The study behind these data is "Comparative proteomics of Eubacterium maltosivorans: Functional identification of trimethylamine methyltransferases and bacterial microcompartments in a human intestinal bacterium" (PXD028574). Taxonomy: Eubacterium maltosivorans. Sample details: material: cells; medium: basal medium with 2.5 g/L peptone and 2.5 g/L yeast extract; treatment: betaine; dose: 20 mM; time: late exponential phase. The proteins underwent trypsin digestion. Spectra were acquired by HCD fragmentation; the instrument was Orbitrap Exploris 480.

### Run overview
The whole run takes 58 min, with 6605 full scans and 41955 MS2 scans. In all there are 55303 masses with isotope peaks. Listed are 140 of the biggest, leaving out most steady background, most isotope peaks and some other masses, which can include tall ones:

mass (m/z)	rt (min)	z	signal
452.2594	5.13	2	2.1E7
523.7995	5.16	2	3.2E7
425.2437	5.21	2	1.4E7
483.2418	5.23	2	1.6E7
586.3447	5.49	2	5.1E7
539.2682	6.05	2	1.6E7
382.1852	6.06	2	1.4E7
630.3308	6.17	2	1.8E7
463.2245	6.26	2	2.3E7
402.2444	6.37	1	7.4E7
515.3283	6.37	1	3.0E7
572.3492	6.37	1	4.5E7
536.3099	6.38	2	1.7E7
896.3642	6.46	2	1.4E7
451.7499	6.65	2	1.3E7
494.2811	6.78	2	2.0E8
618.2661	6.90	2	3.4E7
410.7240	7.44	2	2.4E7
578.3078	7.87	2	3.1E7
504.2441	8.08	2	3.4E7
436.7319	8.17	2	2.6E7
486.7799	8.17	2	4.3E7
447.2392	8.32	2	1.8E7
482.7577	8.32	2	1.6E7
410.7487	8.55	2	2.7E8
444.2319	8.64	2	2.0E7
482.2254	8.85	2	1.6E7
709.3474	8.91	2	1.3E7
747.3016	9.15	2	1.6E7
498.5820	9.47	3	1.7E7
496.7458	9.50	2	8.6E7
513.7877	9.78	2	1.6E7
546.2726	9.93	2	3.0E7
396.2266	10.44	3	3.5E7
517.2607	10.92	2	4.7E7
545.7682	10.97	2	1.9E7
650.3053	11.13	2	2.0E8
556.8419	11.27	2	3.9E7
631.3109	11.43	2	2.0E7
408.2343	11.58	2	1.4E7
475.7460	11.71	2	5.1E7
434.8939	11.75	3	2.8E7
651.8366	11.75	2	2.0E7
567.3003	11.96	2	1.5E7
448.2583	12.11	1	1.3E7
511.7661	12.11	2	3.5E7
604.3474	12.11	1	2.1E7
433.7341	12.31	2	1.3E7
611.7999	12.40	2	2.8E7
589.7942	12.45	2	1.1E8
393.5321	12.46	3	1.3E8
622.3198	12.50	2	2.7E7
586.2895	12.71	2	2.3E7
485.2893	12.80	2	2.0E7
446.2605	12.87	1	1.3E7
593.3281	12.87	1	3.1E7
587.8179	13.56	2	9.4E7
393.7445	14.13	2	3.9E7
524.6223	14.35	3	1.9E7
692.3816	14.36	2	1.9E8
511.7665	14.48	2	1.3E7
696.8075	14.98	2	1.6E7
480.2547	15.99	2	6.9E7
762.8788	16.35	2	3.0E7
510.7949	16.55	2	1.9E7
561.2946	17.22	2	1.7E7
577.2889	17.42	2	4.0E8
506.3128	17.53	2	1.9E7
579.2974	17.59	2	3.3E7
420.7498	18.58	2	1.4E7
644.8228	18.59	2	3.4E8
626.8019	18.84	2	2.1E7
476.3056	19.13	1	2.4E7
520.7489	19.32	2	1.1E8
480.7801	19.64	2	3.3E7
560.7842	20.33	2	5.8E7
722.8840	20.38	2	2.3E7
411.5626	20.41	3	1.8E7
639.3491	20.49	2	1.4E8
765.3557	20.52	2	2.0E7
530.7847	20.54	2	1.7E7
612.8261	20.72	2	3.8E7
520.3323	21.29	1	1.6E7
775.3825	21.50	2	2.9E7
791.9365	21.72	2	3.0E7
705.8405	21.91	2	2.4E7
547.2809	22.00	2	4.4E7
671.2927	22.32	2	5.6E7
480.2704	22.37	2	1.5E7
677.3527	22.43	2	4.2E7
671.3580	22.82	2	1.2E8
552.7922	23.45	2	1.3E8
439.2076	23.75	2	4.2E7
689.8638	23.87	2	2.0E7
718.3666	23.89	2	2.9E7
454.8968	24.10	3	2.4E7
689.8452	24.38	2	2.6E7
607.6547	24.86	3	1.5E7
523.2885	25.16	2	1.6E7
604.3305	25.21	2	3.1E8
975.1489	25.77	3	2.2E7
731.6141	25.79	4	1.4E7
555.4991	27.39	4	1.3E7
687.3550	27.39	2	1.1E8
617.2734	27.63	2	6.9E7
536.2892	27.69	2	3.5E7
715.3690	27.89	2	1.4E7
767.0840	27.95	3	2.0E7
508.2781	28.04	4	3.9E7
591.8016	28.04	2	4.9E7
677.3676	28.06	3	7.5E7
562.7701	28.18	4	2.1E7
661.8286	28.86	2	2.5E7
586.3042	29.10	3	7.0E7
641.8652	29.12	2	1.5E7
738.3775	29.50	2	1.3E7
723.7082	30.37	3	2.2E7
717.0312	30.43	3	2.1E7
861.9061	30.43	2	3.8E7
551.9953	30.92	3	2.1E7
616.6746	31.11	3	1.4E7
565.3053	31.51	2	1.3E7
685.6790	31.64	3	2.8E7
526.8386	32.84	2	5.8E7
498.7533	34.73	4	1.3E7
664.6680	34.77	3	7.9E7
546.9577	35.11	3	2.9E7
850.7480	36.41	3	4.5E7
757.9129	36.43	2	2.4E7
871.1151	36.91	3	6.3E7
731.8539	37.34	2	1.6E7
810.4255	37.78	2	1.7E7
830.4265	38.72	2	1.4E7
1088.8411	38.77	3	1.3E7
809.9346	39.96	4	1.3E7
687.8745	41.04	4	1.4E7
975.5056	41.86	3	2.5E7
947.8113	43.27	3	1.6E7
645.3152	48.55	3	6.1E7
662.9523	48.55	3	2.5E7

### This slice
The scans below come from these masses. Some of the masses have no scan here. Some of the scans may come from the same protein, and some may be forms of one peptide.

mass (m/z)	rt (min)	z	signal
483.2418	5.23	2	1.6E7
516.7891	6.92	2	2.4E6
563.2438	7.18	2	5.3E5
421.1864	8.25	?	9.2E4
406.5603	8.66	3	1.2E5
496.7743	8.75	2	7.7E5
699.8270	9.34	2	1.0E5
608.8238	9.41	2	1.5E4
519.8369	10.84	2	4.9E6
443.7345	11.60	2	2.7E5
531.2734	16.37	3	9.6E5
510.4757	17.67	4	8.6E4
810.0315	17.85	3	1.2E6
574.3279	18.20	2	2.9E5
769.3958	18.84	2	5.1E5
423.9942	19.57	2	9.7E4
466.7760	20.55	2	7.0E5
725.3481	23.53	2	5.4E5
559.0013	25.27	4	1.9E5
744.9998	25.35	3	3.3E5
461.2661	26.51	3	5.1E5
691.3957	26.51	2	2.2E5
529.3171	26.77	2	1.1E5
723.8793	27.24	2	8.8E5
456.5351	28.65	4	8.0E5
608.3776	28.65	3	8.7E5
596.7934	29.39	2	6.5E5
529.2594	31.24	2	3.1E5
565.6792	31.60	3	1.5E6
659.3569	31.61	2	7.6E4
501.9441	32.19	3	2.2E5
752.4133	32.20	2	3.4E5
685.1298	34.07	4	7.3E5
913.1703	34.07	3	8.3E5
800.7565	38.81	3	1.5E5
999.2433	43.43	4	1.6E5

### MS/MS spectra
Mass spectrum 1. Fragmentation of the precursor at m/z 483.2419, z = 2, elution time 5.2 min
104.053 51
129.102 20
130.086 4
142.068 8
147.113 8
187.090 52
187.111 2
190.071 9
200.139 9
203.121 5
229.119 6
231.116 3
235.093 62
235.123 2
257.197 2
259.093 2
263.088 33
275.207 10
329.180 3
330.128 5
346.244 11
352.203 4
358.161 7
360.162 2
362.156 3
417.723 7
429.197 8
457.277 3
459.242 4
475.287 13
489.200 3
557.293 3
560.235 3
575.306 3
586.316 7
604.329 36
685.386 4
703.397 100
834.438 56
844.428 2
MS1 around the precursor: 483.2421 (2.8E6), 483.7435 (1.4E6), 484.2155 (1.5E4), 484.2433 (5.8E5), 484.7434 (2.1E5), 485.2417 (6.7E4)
Best candidate: MMVEEAKK (very strong)
From: Methyltetrahydrofolate cobalamin methyltransferase (CPZ25_011950, A0A4P9C8U9)
Labelled peaks: immonium M = 104.053, y1-H2O = 129.102, y1-NH3 = 130.086, y1 = 147.113, internal AK = 200.139, internal MV-CO = 203.121, internal VE = 229.119, internal MV = 231.116, a2 = 235.093, y2-H2O = 257.197, internal EE = 259.093, b2 = 263.088, y2 = 275.207, internal EAK = 329.180, internal EEA = 330.128, y3 = 346.244, y6^2 = 352.203, internal VEE = 358.161, b3 = 362.156, y7^2 = 417.723, internal VEEA = 429.197, y4-H2O = 457.277, y4 = 475.287, internal MVEE = 489.200, y5-H2O = 586.316, y5 = 604.329, y6-H2O = 685.386, y6 = 703.397, y7 = 834.438

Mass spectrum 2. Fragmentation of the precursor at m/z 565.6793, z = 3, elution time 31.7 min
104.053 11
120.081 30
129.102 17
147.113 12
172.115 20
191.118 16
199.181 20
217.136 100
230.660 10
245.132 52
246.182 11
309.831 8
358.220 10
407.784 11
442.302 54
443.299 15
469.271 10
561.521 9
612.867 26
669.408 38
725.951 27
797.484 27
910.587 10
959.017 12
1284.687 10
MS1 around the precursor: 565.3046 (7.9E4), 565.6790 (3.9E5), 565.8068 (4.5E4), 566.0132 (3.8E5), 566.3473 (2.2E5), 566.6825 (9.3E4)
Best candidate: MIIIGEKLNGAIPVVK (very strong)
From: Methyltetrahydrofolate cobalamin methyltransferase (CPZ25_011950, A0A4P9C8U9)
Labelled peaks: immonium M = 104.053, y1-H2O = 129.102, y1 = 147.113, a2 = 217.136, b2 = 245.132, y2 = 246.182, b3 = 358.220, y4 = 442.302, y12^2 = 612.867, y13^2 = 669.408, y14^2 = 725.951, y8 = 797.484, y9 = 910.587

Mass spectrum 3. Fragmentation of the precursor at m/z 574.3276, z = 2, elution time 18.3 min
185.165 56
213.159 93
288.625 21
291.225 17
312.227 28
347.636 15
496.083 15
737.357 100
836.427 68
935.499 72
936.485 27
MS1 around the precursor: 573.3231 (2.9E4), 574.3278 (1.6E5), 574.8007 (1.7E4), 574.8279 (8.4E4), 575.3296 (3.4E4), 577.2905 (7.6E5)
Best candidate: LVVVGASSYPR (strong)
From: Serine hydroxymethyltransferase (glyA, A0A4P9C8K9)
Labelled peaks: a2 = 185.165, b2 = 213.159, b3 = 312.227, y7 = 737.357, y8 = 836.427, y9 = 935.499

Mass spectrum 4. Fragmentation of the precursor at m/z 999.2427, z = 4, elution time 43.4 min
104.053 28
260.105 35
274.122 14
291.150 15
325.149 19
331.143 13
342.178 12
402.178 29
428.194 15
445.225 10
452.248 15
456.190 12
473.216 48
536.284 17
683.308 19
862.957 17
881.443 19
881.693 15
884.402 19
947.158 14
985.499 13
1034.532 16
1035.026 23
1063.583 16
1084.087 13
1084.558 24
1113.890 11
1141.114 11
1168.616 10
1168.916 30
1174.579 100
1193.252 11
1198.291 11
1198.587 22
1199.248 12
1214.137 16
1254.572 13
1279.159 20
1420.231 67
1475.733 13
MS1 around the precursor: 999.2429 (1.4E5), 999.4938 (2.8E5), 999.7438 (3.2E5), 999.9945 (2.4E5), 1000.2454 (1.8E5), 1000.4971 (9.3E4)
Best candidate: AAMQAPSAGNQQPWEFIVVEDKKTLEQLSETDAYAK (strong)
From: Nitroreductase family protein (CPZ25_002615, A0A4P9C4L3)
Labelled peaks: immonium M = 104.053, internal MQ = 260.105, b3 = 274.122, internal AMQ = 331.143, b4 = 402.178, internal MQAP = 428.194, a5 = 445.225, y4 = 452.248, b5-NH3 = 456.190, b5 = 473.216, y15^2 = 862.957, y8 = 884.402, y24^3 = 947.158, y18^2 = 1034.532, y18^2 13C = 1035.026, y31^3 = 1174.579, y21^2 = 1214.137, y11 = 1254.572, y24^2 = 1420.231, y25-NH3^2 = 1475.733

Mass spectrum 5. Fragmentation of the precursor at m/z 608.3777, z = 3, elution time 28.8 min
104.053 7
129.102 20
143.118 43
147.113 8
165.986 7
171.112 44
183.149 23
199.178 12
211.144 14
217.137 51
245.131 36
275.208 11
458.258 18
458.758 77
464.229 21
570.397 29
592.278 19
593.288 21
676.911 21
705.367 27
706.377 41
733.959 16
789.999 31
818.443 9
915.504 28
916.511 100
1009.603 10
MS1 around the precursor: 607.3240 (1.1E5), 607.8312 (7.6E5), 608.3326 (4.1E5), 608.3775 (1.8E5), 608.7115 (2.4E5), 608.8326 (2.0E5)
Compared with scan 2, this peptide measures about 128.10 Da heavier. The peaks in common include that scan's b2 and y1. Moved by the same mass, divided by the ion's charge: scan 2's y4 to 570.397 (y5 here), y12^2 to 676.911 (y13^2 here), y14^2 to 789.999 (y15^2 here).
Best candidate: MIIIGEKLNGAIPVVKK (strong)
From: Methyltetrahydrofolate cobalamin methyltransferase (CPZ25_011950, A0A4P9C8U9)
Labelled peaks: immonium M = 104.053, y1-H2O = 129.102, y1 = 147.113, a2 = 217.137, b2 = 245.131, y2 = 275.208, y5 = 570.397, y13^2 = 676.911, y15^2 = 789.999

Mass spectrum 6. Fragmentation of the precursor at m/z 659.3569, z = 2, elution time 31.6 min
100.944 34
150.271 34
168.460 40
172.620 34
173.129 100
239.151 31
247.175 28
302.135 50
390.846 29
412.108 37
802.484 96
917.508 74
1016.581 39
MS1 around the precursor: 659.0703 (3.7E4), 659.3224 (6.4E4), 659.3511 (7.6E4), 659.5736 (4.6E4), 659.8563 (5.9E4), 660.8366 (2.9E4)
Best candidate: SDVVDPLVGAFAK (strong)
From: DUF948 domain-containing protein (CPZ25_016920, A0A4P9CDC9)
Labelled peaks: b3 = 302.135, y8 = 802.484, y9 = 917.508, y10 = 1016.581

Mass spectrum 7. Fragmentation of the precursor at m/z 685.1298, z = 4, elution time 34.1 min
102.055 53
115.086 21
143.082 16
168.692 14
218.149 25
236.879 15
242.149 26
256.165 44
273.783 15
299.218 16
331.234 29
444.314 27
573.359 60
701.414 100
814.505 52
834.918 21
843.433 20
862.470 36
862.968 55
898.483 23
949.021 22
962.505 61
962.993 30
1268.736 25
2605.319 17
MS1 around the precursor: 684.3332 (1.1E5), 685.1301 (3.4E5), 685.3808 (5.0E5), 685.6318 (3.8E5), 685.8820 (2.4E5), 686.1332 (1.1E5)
Best candidate: AAILQVEKDNKVELGDAEIQEIIAK (strong)
From: GatB/YqeY domain-containing protein (CPZ25_017450, A0A4P9CDS7)
Labelled peaks: immonium E = 102.055, a2 = 115.086, b2 = 143.082, y2 = 218.149, internal LQ = 242.149, b3 = 256.165, y3 = 331.234, y4 = 444.314, y5 = 573.359, y6 = 701.414, y7 = 814.505, b16^2 = 862.470, b16^2 13C = 862.968, b18^2 = 962.505

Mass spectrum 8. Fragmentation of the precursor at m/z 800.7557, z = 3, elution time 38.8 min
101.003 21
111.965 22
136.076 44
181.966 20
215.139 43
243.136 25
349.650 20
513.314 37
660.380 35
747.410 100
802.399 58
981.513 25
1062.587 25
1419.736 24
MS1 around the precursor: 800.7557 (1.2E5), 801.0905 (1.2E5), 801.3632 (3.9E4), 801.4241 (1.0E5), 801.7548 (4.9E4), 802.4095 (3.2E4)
Best candidate: EIYPDIHITSGLSNISFGLPAR (weak)
From: Methyltetrahydrofolate cobalamin methyltransferase (CPZ25_011950, A0A4P9C8U9), if the peptide is right
Labelled peaks: immonium Y = 136.076, a2 = 215.139, b2 = 243.136, y5 = 513.314, y6 = 660.380, y7 = 747.410, b8 = 981.513, y14 = 1419.736

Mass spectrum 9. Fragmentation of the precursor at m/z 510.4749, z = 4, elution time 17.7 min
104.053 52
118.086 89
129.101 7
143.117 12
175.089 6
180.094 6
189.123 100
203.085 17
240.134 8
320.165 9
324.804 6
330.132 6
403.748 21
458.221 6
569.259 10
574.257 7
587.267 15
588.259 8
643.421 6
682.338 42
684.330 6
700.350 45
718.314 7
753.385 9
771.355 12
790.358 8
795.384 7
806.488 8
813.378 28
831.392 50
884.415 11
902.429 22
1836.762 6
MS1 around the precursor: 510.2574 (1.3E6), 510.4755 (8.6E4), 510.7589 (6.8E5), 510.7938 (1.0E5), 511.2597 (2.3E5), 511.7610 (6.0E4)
Best candidate: no reliable match

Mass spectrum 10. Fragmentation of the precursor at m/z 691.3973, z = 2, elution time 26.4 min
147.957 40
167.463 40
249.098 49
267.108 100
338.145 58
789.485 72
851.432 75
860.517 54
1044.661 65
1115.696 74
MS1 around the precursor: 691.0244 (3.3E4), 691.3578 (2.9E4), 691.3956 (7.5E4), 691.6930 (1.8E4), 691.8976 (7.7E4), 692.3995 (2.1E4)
Best candidate: EHAALAPVYLGIK (strong)
From: Aconitate hydratase (CPZ25_009785, A0A4P9C822)
Labelled peaks: b2-H2O = 249.098, b2 = 267.108, b3 = 338.145, y7 = 789.485, y8 = 860.517, y10 = 1044.661, y11 = 1115.696

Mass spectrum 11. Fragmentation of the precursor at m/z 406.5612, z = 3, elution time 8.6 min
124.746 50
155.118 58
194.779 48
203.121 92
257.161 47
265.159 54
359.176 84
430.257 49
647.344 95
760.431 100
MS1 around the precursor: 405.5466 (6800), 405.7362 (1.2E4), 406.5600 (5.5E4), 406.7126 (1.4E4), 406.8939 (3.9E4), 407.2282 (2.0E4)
Best candidate: VMQVISKGEAR (strong)
From: DUF948 domain-containing protein (CPZ25_016920, A0A4P9CDC9)
Labelled peaks: a2 = 203.121, b3 = 359.176, y8^2 = 430.257, y6 = 647.344, y7 = 760.431

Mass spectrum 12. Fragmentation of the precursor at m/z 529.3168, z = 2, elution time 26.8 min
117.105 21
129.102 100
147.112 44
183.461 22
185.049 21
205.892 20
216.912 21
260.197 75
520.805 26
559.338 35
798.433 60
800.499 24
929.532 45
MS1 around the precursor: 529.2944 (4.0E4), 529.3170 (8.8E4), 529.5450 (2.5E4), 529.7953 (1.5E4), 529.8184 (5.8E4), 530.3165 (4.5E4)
Best candidate: KEQLLADLK (very strong)
From: GatB/YqeY domain-containing protein (CPZ25_017450, A0A4P9CDS7)
Labelled peaks: y1-H2O = 129.102, y1 = 147.112, y2 = 260.197, p-NH3^2 = 520.805, y5 = 559.338, b7 = 798.433, y7 = 800.499, y8 = 929.532

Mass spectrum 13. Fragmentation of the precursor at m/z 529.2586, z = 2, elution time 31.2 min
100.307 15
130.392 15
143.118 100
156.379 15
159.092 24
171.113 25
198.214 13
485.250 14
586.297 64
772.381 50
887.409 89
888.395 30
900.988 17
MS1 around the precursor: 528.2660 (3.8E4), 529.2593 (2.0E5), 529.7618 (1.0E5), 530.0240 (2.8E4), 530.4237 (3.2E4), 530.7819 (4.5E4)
Best candidate: GIDWTFYR (very strong)
From: Isocitrate/isopropylmalate dehydrogenase family protein (CPZ25_000985, A0A4P9C3U4)
Labelled peaks: a2 = 143.118, immonium W = 159.092, b2 = 171.113, y3 = 485.250, y4 = 586.297, y5 = 772.381, y6 = 887.409

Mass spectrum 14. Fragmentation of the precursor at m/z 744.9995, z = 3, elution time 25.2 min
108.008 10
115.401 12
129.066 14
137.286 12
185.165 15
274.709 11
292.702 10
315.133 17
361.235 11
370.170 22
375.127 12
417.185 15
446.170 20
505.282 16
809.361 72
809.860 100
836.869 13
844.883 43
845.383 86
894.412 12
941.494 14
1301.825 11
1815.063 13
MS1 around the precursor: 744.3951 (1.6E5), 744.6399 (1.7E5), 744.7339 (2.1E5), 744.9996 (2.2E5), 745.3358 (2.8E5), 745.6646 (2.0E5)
Best candidate: AGADMVAPSDMMDGHIEAMRK (strong)
From: Delta-aminolevulinic acid dehydratase (CPZ25_016795, A0A4P9CDF0)
Labelled peaks: b2 = 129.066, b4 = 315.133, b5 = 446.170, y4 = 505.282, y14^2 = 809.361, y14^2 13C = 809.860, y15^2 = 844.883, y15^2 13C = 845.383, y16^2 = 894.412, y8 = 941.494

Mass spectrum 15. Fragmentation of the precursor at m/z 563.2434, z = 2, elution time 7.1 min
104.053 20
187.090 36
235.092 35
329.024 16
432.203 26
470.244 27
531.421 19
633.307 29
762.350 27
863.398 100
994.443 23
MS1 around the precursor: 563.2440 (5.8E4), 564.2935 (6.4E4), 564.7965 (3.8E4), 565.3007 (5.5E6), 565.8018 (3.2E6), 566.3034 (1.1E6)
Best candidate: MMTEYAHSR (very strong)
From: Serine acetyltransferase (CPZ25_005135, A0A4P9C5J0)
Labelled peaks: immonium M = 104.053, a2 = 235.092, y7^2 = 432.203, y4 = 470.244, y5 = 633.307, y6 = 762.350, y7 = 863.398, y8 = 994.443

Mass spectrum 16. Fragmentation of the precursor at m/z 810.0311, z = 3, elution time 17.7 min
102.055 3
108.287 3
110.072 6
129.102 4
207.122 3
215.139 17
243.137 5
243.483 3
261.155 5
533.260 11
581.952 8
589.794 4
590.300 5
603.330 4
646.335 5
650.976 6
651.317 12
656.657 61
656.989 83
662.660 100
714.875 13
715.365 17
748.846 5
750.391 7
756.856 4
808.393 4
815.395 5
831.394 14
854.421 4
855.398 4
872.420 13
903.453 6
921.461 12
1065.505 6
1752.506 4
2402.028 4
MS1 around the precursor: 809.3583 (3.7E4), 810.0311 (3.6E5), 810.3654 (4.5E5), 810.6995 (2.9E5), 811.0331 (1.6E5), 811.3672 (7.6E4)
Best candidate: no confident match

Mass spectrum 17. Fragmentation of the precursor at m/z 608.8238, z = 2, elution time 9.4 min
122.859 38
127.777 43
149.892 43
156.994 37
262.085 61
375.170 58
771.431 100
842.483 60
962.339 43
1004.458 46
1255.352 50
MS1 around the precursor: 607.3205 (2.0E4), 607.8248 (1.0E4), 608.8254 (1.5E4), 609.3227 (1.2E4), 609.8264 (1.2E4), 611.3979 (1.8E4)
Best candidate: M(ox)NIAPEEIKR (strong)
From: (4Fe-4S)-binding protein (CPZ25_012140, A0A4P9CB53)
Labelled peaks: b2 = 262.085, b3 = 375.170, y6 = 771.431, y7 = 842.483

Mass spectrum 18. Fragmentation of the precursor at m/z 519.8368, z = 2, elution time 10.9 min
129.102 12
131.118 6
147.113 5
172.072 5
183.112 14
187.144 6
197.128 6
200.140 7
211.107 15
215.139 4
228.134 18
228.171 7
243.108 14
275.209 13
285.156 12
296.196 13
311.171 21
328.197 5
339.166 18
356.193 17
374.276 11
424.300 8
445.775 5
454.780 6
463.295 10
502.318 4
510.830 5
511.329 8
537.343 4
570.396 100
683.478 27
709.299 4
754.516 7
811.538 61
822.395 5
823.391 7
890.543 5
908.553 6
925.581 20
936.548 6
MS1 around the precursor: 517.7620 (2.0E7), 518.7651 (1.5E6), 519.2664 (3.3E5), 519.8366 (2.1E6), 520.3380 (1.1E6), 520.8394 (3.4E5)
Against scan 5, this peptide measures about 784.45 Da lighter. The peaks in common include that scan's y1, y2 and y5.
Best candidate: LNGAIPVVKK (very strong)
From: Methyltetrahydrofolate cobalamin methyltransferase (CPZ25_011950, A0A4P9C8U9)
Labelled peaks: y1-H2O = 129.102, y1 = 147.113, internal NG = 172.072, internal PV = 197.128, a2 = 200.140, b2-NH3 = 211.107, b2 = 228.134, internal VK = 228.171, internal NGA = 243.108, y2 = 275.209, b3 = 285.156, internal PVV = 296.196, a4 = 328.197, b4-NH3 = 339.166, b4 = 356.193, y3 = 374.276, y9-NH3^2 = 454.780, y9^2 = 463.295, p-H2O^2 = 510.830, p-NH3^2 = 511.329, y5 = 570.396, y6 = 683.478, y7 = 754.516, y8 = 811.538, y9-NH3 = 908.553, y9 = 925.581

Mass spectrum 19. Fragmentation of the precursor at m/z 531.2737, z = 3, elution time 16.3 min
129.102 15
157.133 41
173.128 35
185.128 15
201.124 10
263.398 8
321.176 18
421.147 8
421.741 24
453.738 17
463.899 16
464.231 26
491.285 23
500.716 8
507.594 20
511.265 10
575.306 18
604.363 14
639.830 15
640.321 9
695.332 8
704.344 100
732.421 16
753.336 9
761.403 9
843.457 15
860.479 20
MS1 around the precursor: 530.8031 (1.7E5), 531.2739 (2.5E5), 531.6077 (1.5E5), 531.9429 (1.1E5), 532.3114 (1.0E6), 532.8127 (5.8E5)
Best candidate: AIEEKDEAFIRDR (strong)
From: Methyltetrahydrofolate cobalamin methyltransferase (CPZ25_011950, A0A4P9C8U9)
Labelled peaks: a2 = 157.133, b2 = 185.128, y7^2 = 453.738, y12^3 = 507.594, y8^2 = 511.265, y9^2 = 575.306, y10^2 = 639.830, y11-H2O^2 = 695.332, y11^2 = 704.344

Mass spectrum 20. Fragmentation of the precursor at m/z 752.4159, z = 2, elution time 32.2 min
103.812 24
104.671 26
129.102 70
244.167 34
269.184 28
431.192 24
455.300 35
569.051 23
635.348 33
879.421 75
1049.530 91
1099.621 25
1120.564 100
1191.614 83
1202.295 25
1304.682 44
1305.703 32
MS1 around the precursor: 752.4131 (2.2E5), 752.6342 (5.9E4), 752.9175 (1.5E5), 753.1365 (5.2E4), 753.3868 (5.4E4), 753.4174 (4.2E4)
Best candidate: KALAAGIEDVVFDR (strong)
From: Large ribosomal subunit protein uL18 (rplR, A0A4P9C8C1)
Labelled peaks: b5 = 455.300, y5 = 635.348, y7 = 879.421, y9 = 1049.530, y10 = 1120.564, y11 = 1191.614, y12 = 1304.682

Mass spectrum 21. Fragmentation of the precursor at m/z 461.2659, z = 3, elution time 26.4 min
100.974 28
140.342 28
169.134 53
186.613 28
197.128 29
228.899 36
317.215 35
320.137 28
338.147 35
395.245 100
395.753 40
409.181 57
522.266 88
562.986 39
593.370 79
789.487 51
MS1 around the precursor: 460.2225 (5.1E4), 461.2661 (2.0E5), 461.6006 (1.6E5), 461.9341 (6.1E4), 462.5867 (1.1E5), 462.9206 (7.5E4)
Best candidate: EHAALAPVYLGIK (very strong)
From: Aconitate hydratase (CPZ25_009785, A0A4P9C822)
Labelled peaks: internal PV-CO = 169.134, internal PV = 197.128, y3 = 317.215, b3-H2O = 320.137, b3 = 338.147, y7^2 = 395.245, b4 = 409.181, b5 = 522.266, y5 = 593.370, y7 = 789.487

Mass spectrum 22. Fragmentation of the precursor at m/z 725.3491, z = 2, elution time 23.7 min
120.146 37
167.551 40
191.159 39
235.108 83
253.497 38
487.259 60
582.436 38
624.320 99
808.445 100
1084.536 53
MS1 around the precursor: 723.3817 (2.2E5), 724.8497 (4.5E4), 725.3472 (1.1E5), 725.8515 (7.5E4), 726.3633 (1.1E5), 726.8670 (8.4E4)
Best candidate: YAMFEAIHGSAPR (strong)
From: Isocitrate/isopropylmalate dehydrogenase family protein (CPZ25_000985, A0A4P9C3U4)
Labelled peaks: b2 = 235.108, y5 = 487.259, y6 = 624.320, y8 = 808.445, y10 = 1084.536

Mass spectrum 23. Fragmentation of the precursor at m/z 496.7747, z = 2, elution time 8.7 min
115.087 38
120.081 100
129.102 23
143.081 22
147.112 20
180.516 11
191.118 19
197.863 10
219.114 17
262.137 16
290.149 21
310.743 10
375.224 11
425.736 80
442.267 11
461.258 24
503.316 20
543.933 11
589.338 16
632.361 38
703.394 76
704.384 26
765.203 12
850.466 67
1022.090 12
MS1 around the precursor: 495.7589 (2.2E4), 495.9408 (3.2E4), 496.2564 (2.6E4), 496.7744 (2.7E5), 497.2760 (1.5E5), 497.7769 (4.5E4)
Best candidate: AAFAEKIDK (very strong)
From: Serine hydroxymethyltransferase (glyA, A0A4P9C8K9)
Labelled peaks: a2 = 115.087, immonium F = 120.081, y1-H2O = 129.102, b2 = 143.081, y1 = 147.112, internal AF-CO = 191.118, internal AF = 219.114, y2 = 262.137, b3 = 290.149, y3 = 375.224, y7^2 = 425.736, internal AEKI = 442.267, y8^2 = 461.258, y4 = 503.316, y5 = 632.361, y6 = 703.394, y7 = 850.466

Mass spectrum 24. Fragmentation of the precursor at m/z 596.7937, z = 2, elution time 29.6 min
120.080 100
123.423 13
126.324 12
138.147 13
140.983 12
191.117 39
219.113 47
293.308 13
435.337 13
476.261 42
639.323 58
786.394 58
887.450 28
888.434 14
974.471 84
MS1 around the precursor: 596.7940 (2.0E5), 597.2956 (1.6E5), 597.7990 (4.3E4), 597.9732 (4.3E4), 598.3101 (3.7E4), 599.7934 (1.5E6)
Best candidate: FASTFYGPFR (very strong)
From: Delta-aminolevulinic acid dehydratase (CPZ25_016795, A0A4P9CDF0)
Labelled peaks: immonium F = 120.080, a2 = 191.117, b2 = 219.113, y4 = 476.261, y5 = 639.323, y6 = 786.394, y7 = 887.450, y8 = 974.471

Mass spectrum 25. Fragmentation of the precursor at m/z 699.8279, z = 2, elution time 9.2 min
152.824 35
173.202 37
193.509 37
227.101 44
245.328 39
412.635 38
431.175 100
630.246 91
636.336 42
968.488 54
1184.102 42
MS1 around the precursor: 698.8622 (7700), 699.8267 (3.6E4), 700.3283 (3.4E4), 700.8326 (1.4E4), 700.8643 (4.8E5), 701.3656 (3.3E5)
Best candidate: NREDDPLKPEGE (weak)
From: Glycerol-3-phosphate responsive antiterminator (CPZ25_007850, A0A4P9C748), if the peptide is right
Labelled peaks: internal PE = 227.101, y4 = 431.175, b5 = 630.246, b8 = 968.488

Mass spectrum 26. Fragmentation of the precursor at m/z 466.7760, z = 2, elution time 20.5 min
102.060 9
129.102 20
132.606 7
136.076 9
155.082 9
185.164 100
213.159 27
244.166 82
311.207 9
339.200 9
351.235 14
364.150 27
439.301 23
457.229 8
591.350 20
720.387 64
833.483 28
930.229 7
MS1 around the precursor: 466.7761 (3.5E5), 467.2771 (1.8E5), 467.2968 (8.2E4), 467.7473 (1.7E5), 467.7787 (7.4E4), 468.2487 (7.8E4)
Best candidate: VIEAYLPK (very strong)
From: GatB/YqeY domain-containing protein (CPZ25_017450, A0A4P9CDS7)
Labelled peaks: y1-H2O = 129.102, immonium Y = 136.076, a2 = 185.164, b2 = 213.159, y2 = 244.166, internal EAY = 364.150, y5 = 591.350, y6 = 720.387, y7 = 833.483

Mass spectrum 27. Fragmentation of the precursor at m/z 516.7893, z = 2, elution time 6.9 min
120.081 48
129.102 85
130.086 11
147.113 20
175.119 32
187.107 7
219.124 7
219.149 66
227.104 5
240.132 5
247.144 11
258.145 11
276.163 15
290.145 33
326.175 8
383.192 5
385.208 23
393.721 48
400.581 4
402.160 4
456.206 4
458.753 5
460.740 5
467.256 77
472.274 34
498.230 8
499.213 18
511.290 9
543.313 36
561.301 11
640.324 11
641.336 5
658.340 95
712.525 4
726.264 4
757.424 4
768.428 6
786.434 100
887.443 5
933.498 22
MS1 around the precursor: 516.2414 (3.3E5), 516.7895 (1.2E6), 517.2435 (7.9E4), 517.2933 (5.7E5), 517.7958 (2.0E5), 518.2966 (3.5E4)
Best candidate: VFKDAPVEK (very strong)
From: Nitroreductase family protein (CPZ25_002615, A0A4P9C4L3)
Labelled peaks: immonium F = 120.081, y1-H2O = 129.102, y1-NH3 = 130.086, y1 = 147.113, a2 = 219.149, b2 = 247.144, y2-H2O = 258.145, internal DAPV = 383.192, y7-NH3^2 = 385.208, y7^2 = 393.721, y8^2 = 467.256, y4 = 472.274, y5 = 543.313, b5 = 561.301, y6-H2O = 640.324, b6-NH3 = 641.336, y6 = 658.340, b7 = 757.424, y7-H2O = 768.428, y7 = 786.434, y8 = 933.498

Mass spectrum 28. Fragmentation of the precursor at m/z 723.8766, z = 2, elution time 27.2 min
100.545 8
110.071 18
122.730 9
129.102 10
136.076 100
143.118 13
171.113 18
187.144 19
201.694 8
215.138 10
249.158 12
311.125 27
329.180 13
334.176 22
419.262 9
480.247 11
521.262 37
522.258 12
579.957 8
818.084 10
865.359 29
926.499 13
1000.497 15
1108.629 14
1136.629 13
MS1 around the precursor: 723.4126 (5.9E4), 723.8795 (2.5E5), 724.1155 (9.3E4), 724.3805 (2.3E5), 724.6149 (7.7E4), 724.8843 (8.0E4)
Best candidate: VAYLTSKYPLYE (strong)
From: Serine hydroxymethyltransferase (glyA, A0A4P9C8K9)
Labelled peaks: immonium Y = 136.076, a2 = 143.118, b2 = 171.113, internal LT-CO = 187.144, internal LT = 215.138, y2 = 311.125, b3 = 334.176, internal TSKY = 480.247, y4 = 521.262, b8 = 926.499, y8 = 1000.497, b10 = 1136.629

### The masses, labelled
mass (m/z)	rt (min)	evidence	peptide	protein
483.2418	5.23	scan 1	MMVEEAKK	Methyltetrahydrofolate cobalamin methyltransferase (A0A4P9C8U9)
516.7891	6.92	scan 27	VFKDAPVEK	Nitroreductase family protein (A0A4P9C4L3)
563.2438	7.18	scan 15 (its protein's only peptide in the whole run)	MMTEYAHSR	Serine acetyltransferase (A0A4P9C5J0) (rests on one peptide)
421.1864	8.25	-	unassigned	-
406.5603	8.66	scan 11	VMQVISKGEAR	DUF948 domain-containing protein (A0A4P9CDC9)
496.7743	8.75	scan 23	AAFAEKIDK	glyA
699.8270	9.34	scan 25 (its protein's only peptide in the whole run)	NREDDPLKPEGE (uncertain)	Glycerol-3-phosphate responsive antiterminator (A0A4P9C748), if the peptide is right (rests on one peptide)
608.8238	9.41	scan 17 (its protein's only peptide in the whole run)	M(ox)NIAPEEIKR	(4Fe-4S)-binding protein (A0A4P9CB53) (rests on one peptide)
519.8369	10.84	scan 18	LNGAIPVVKK	Methyltetrahydrofolate cobalamin methyltransferase (A0A4P9C8U9)
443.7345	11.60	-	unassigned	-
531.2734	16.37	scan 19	AIEEKDEAFIRDR	Methyltetrahydrofolate cobalamin methyltransferase (A0A4P9C8U9)
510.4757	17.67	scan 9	unassigned	-
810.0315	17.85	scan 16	unassigned	-
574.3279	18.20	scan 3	LVVVGASSYPR	glyA
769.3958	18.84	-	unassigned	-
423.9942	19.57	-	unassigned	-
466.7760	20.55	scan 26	VIEAYLPK	GatB/YqeY domain-containing protein (A0A4P9CDS7)
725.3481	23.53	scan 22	YAMFEAIHGSAPR	Isocitrate/isopropylmalate dehydrogenase family protein (A0A4P9C3U4)
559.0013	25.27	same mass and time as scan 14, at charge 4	AGADMVAPSDMMDGHIEAMRK	Delta-aminolevulinic acid dehydratase (A0A4P9CDF0)
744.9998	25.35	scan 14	AGADMVAPSDMMDGHIEAMRK	Delta-aminolevulinic acid dehydratase (A0A4P9CDF0)
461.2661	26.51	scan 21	EHAALAPVYLGIK	Aconitate hydratase (A0A4P9C822)
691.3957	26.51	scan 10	EHAALAPVYLGIK	Aconitate hydratase (A0A4P9C822)
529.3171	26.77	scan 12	KEQLLADLK	GatB/YqeY domain-containing protein (A0A4P9CDS7)
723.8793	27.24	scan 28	VAYLTSKYPLYE	glyA
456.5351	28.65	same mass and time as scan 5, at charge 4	MIIIGEKLNGAIPVVKK	Methyltetrahydrofolate cobalamin methyltransferase (A0A4P9C8U9)
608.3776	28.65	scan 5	MIIIGEKLNGAIPVVKK	Methyltetrahydrofolate cobalamin methyltransferase (A0A4P9C8U9)
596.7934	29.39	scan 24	FASTFYGPFR	Delta-aminolevulinic acid dehydratase (A0A4P9CDF0)
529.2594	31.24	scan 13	GIDWTFYR	Isocitrate/isopropylmalate dehydrogenase family protein (A0A4P9C3U4)
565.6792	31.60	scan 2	MIIIGEKLNGAIPVVK	Methyltetrahydrofolate cobalamin methyltransferase (A0A4P9C8U9)
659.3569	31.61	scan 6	SDVVDPLVGAFAK	DUF948 domain-containing protein (A0A4P9CDC9)
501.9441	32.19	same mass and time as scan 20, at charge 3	KALAAGIEDVVFDR	rplR
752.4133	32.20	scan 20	KALAAGIEDVVFDR	rplR
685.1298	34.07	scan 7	AAILQVEKDNKVELGDAEIQEIIAK	GatB/YqeY domain-containing protein (A0A4P9CDS7)
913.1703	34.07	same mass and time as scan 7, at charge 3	AAILQVEKDNKVELGDAEIQEIIAK	GatB/YqeY domain-containing protein (A0A4P9CDS7)
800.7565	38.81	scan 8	EIYPDIHITSGLSNISFGLPAR (uncertain)	Methyltetrahydrofolate cobalamin methyltransferase (A0A4P9C8U9), if the peptide is right
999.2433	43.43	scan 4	AAMQAPSAGNQQPWEFIVVEDKKTLEQLSETDAYAK	Nitroreductase family protein (A0A4P9C4L3)

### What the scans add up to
- Scans 1, 2, 5, 18 and 19: 5 peptides of Methyltetrahydrofolate cobalamin methyltransferase (CPZ25_011950, A0A4P9C8U9). These scans cover residues 1-30 and 144-151 of its 271 residues. Scan 8 may belong here too.
- Scans 3, 23 and 28: 3 peptides of Serine hydroxymethyltransferase (glyA, A0A4P9C8K9). These scans cover residues 168-178, 242-250 and 398-409 of its 409 residues.
- Scans 4 and 27: 2 peptides of Nitroreductase family protein (CPZ25_002615, A0A4P9C4L3). These scans cover residues 12-20 and 29-64 of its 169 residues.
- Scans 6 and 11: 2 peptides of DUF948 domain-containing protein (CPZ25_016920, A0A4P9CDC9). These scans cover residues 89-101 and 105-115 of its 127 residues.
- Scans 7, 12 and 26: 3 peptides of GatB/YqeY domain-containing protein (CPZ25_017450, A0A4P9CDS7). These scans cover residues 4-12, 31-55 and 85-92 of its 147 residues.
- Scans 13 and 22: 2 peptides of Isocitrate/isopropylmalate dehydrogenase family protein (CPZ25_000985, A0A4P9C3U4). These scans cover residues 157-164 and 304-316 of its 401 residues.
- Scans 14 and 24: 2 peptides of Delta-aminolevulinic acid dehydratase (CPZ25_016795, A0A4P9CDF0). These scans cover residues 153-173 and 192-201 of its 321 residues.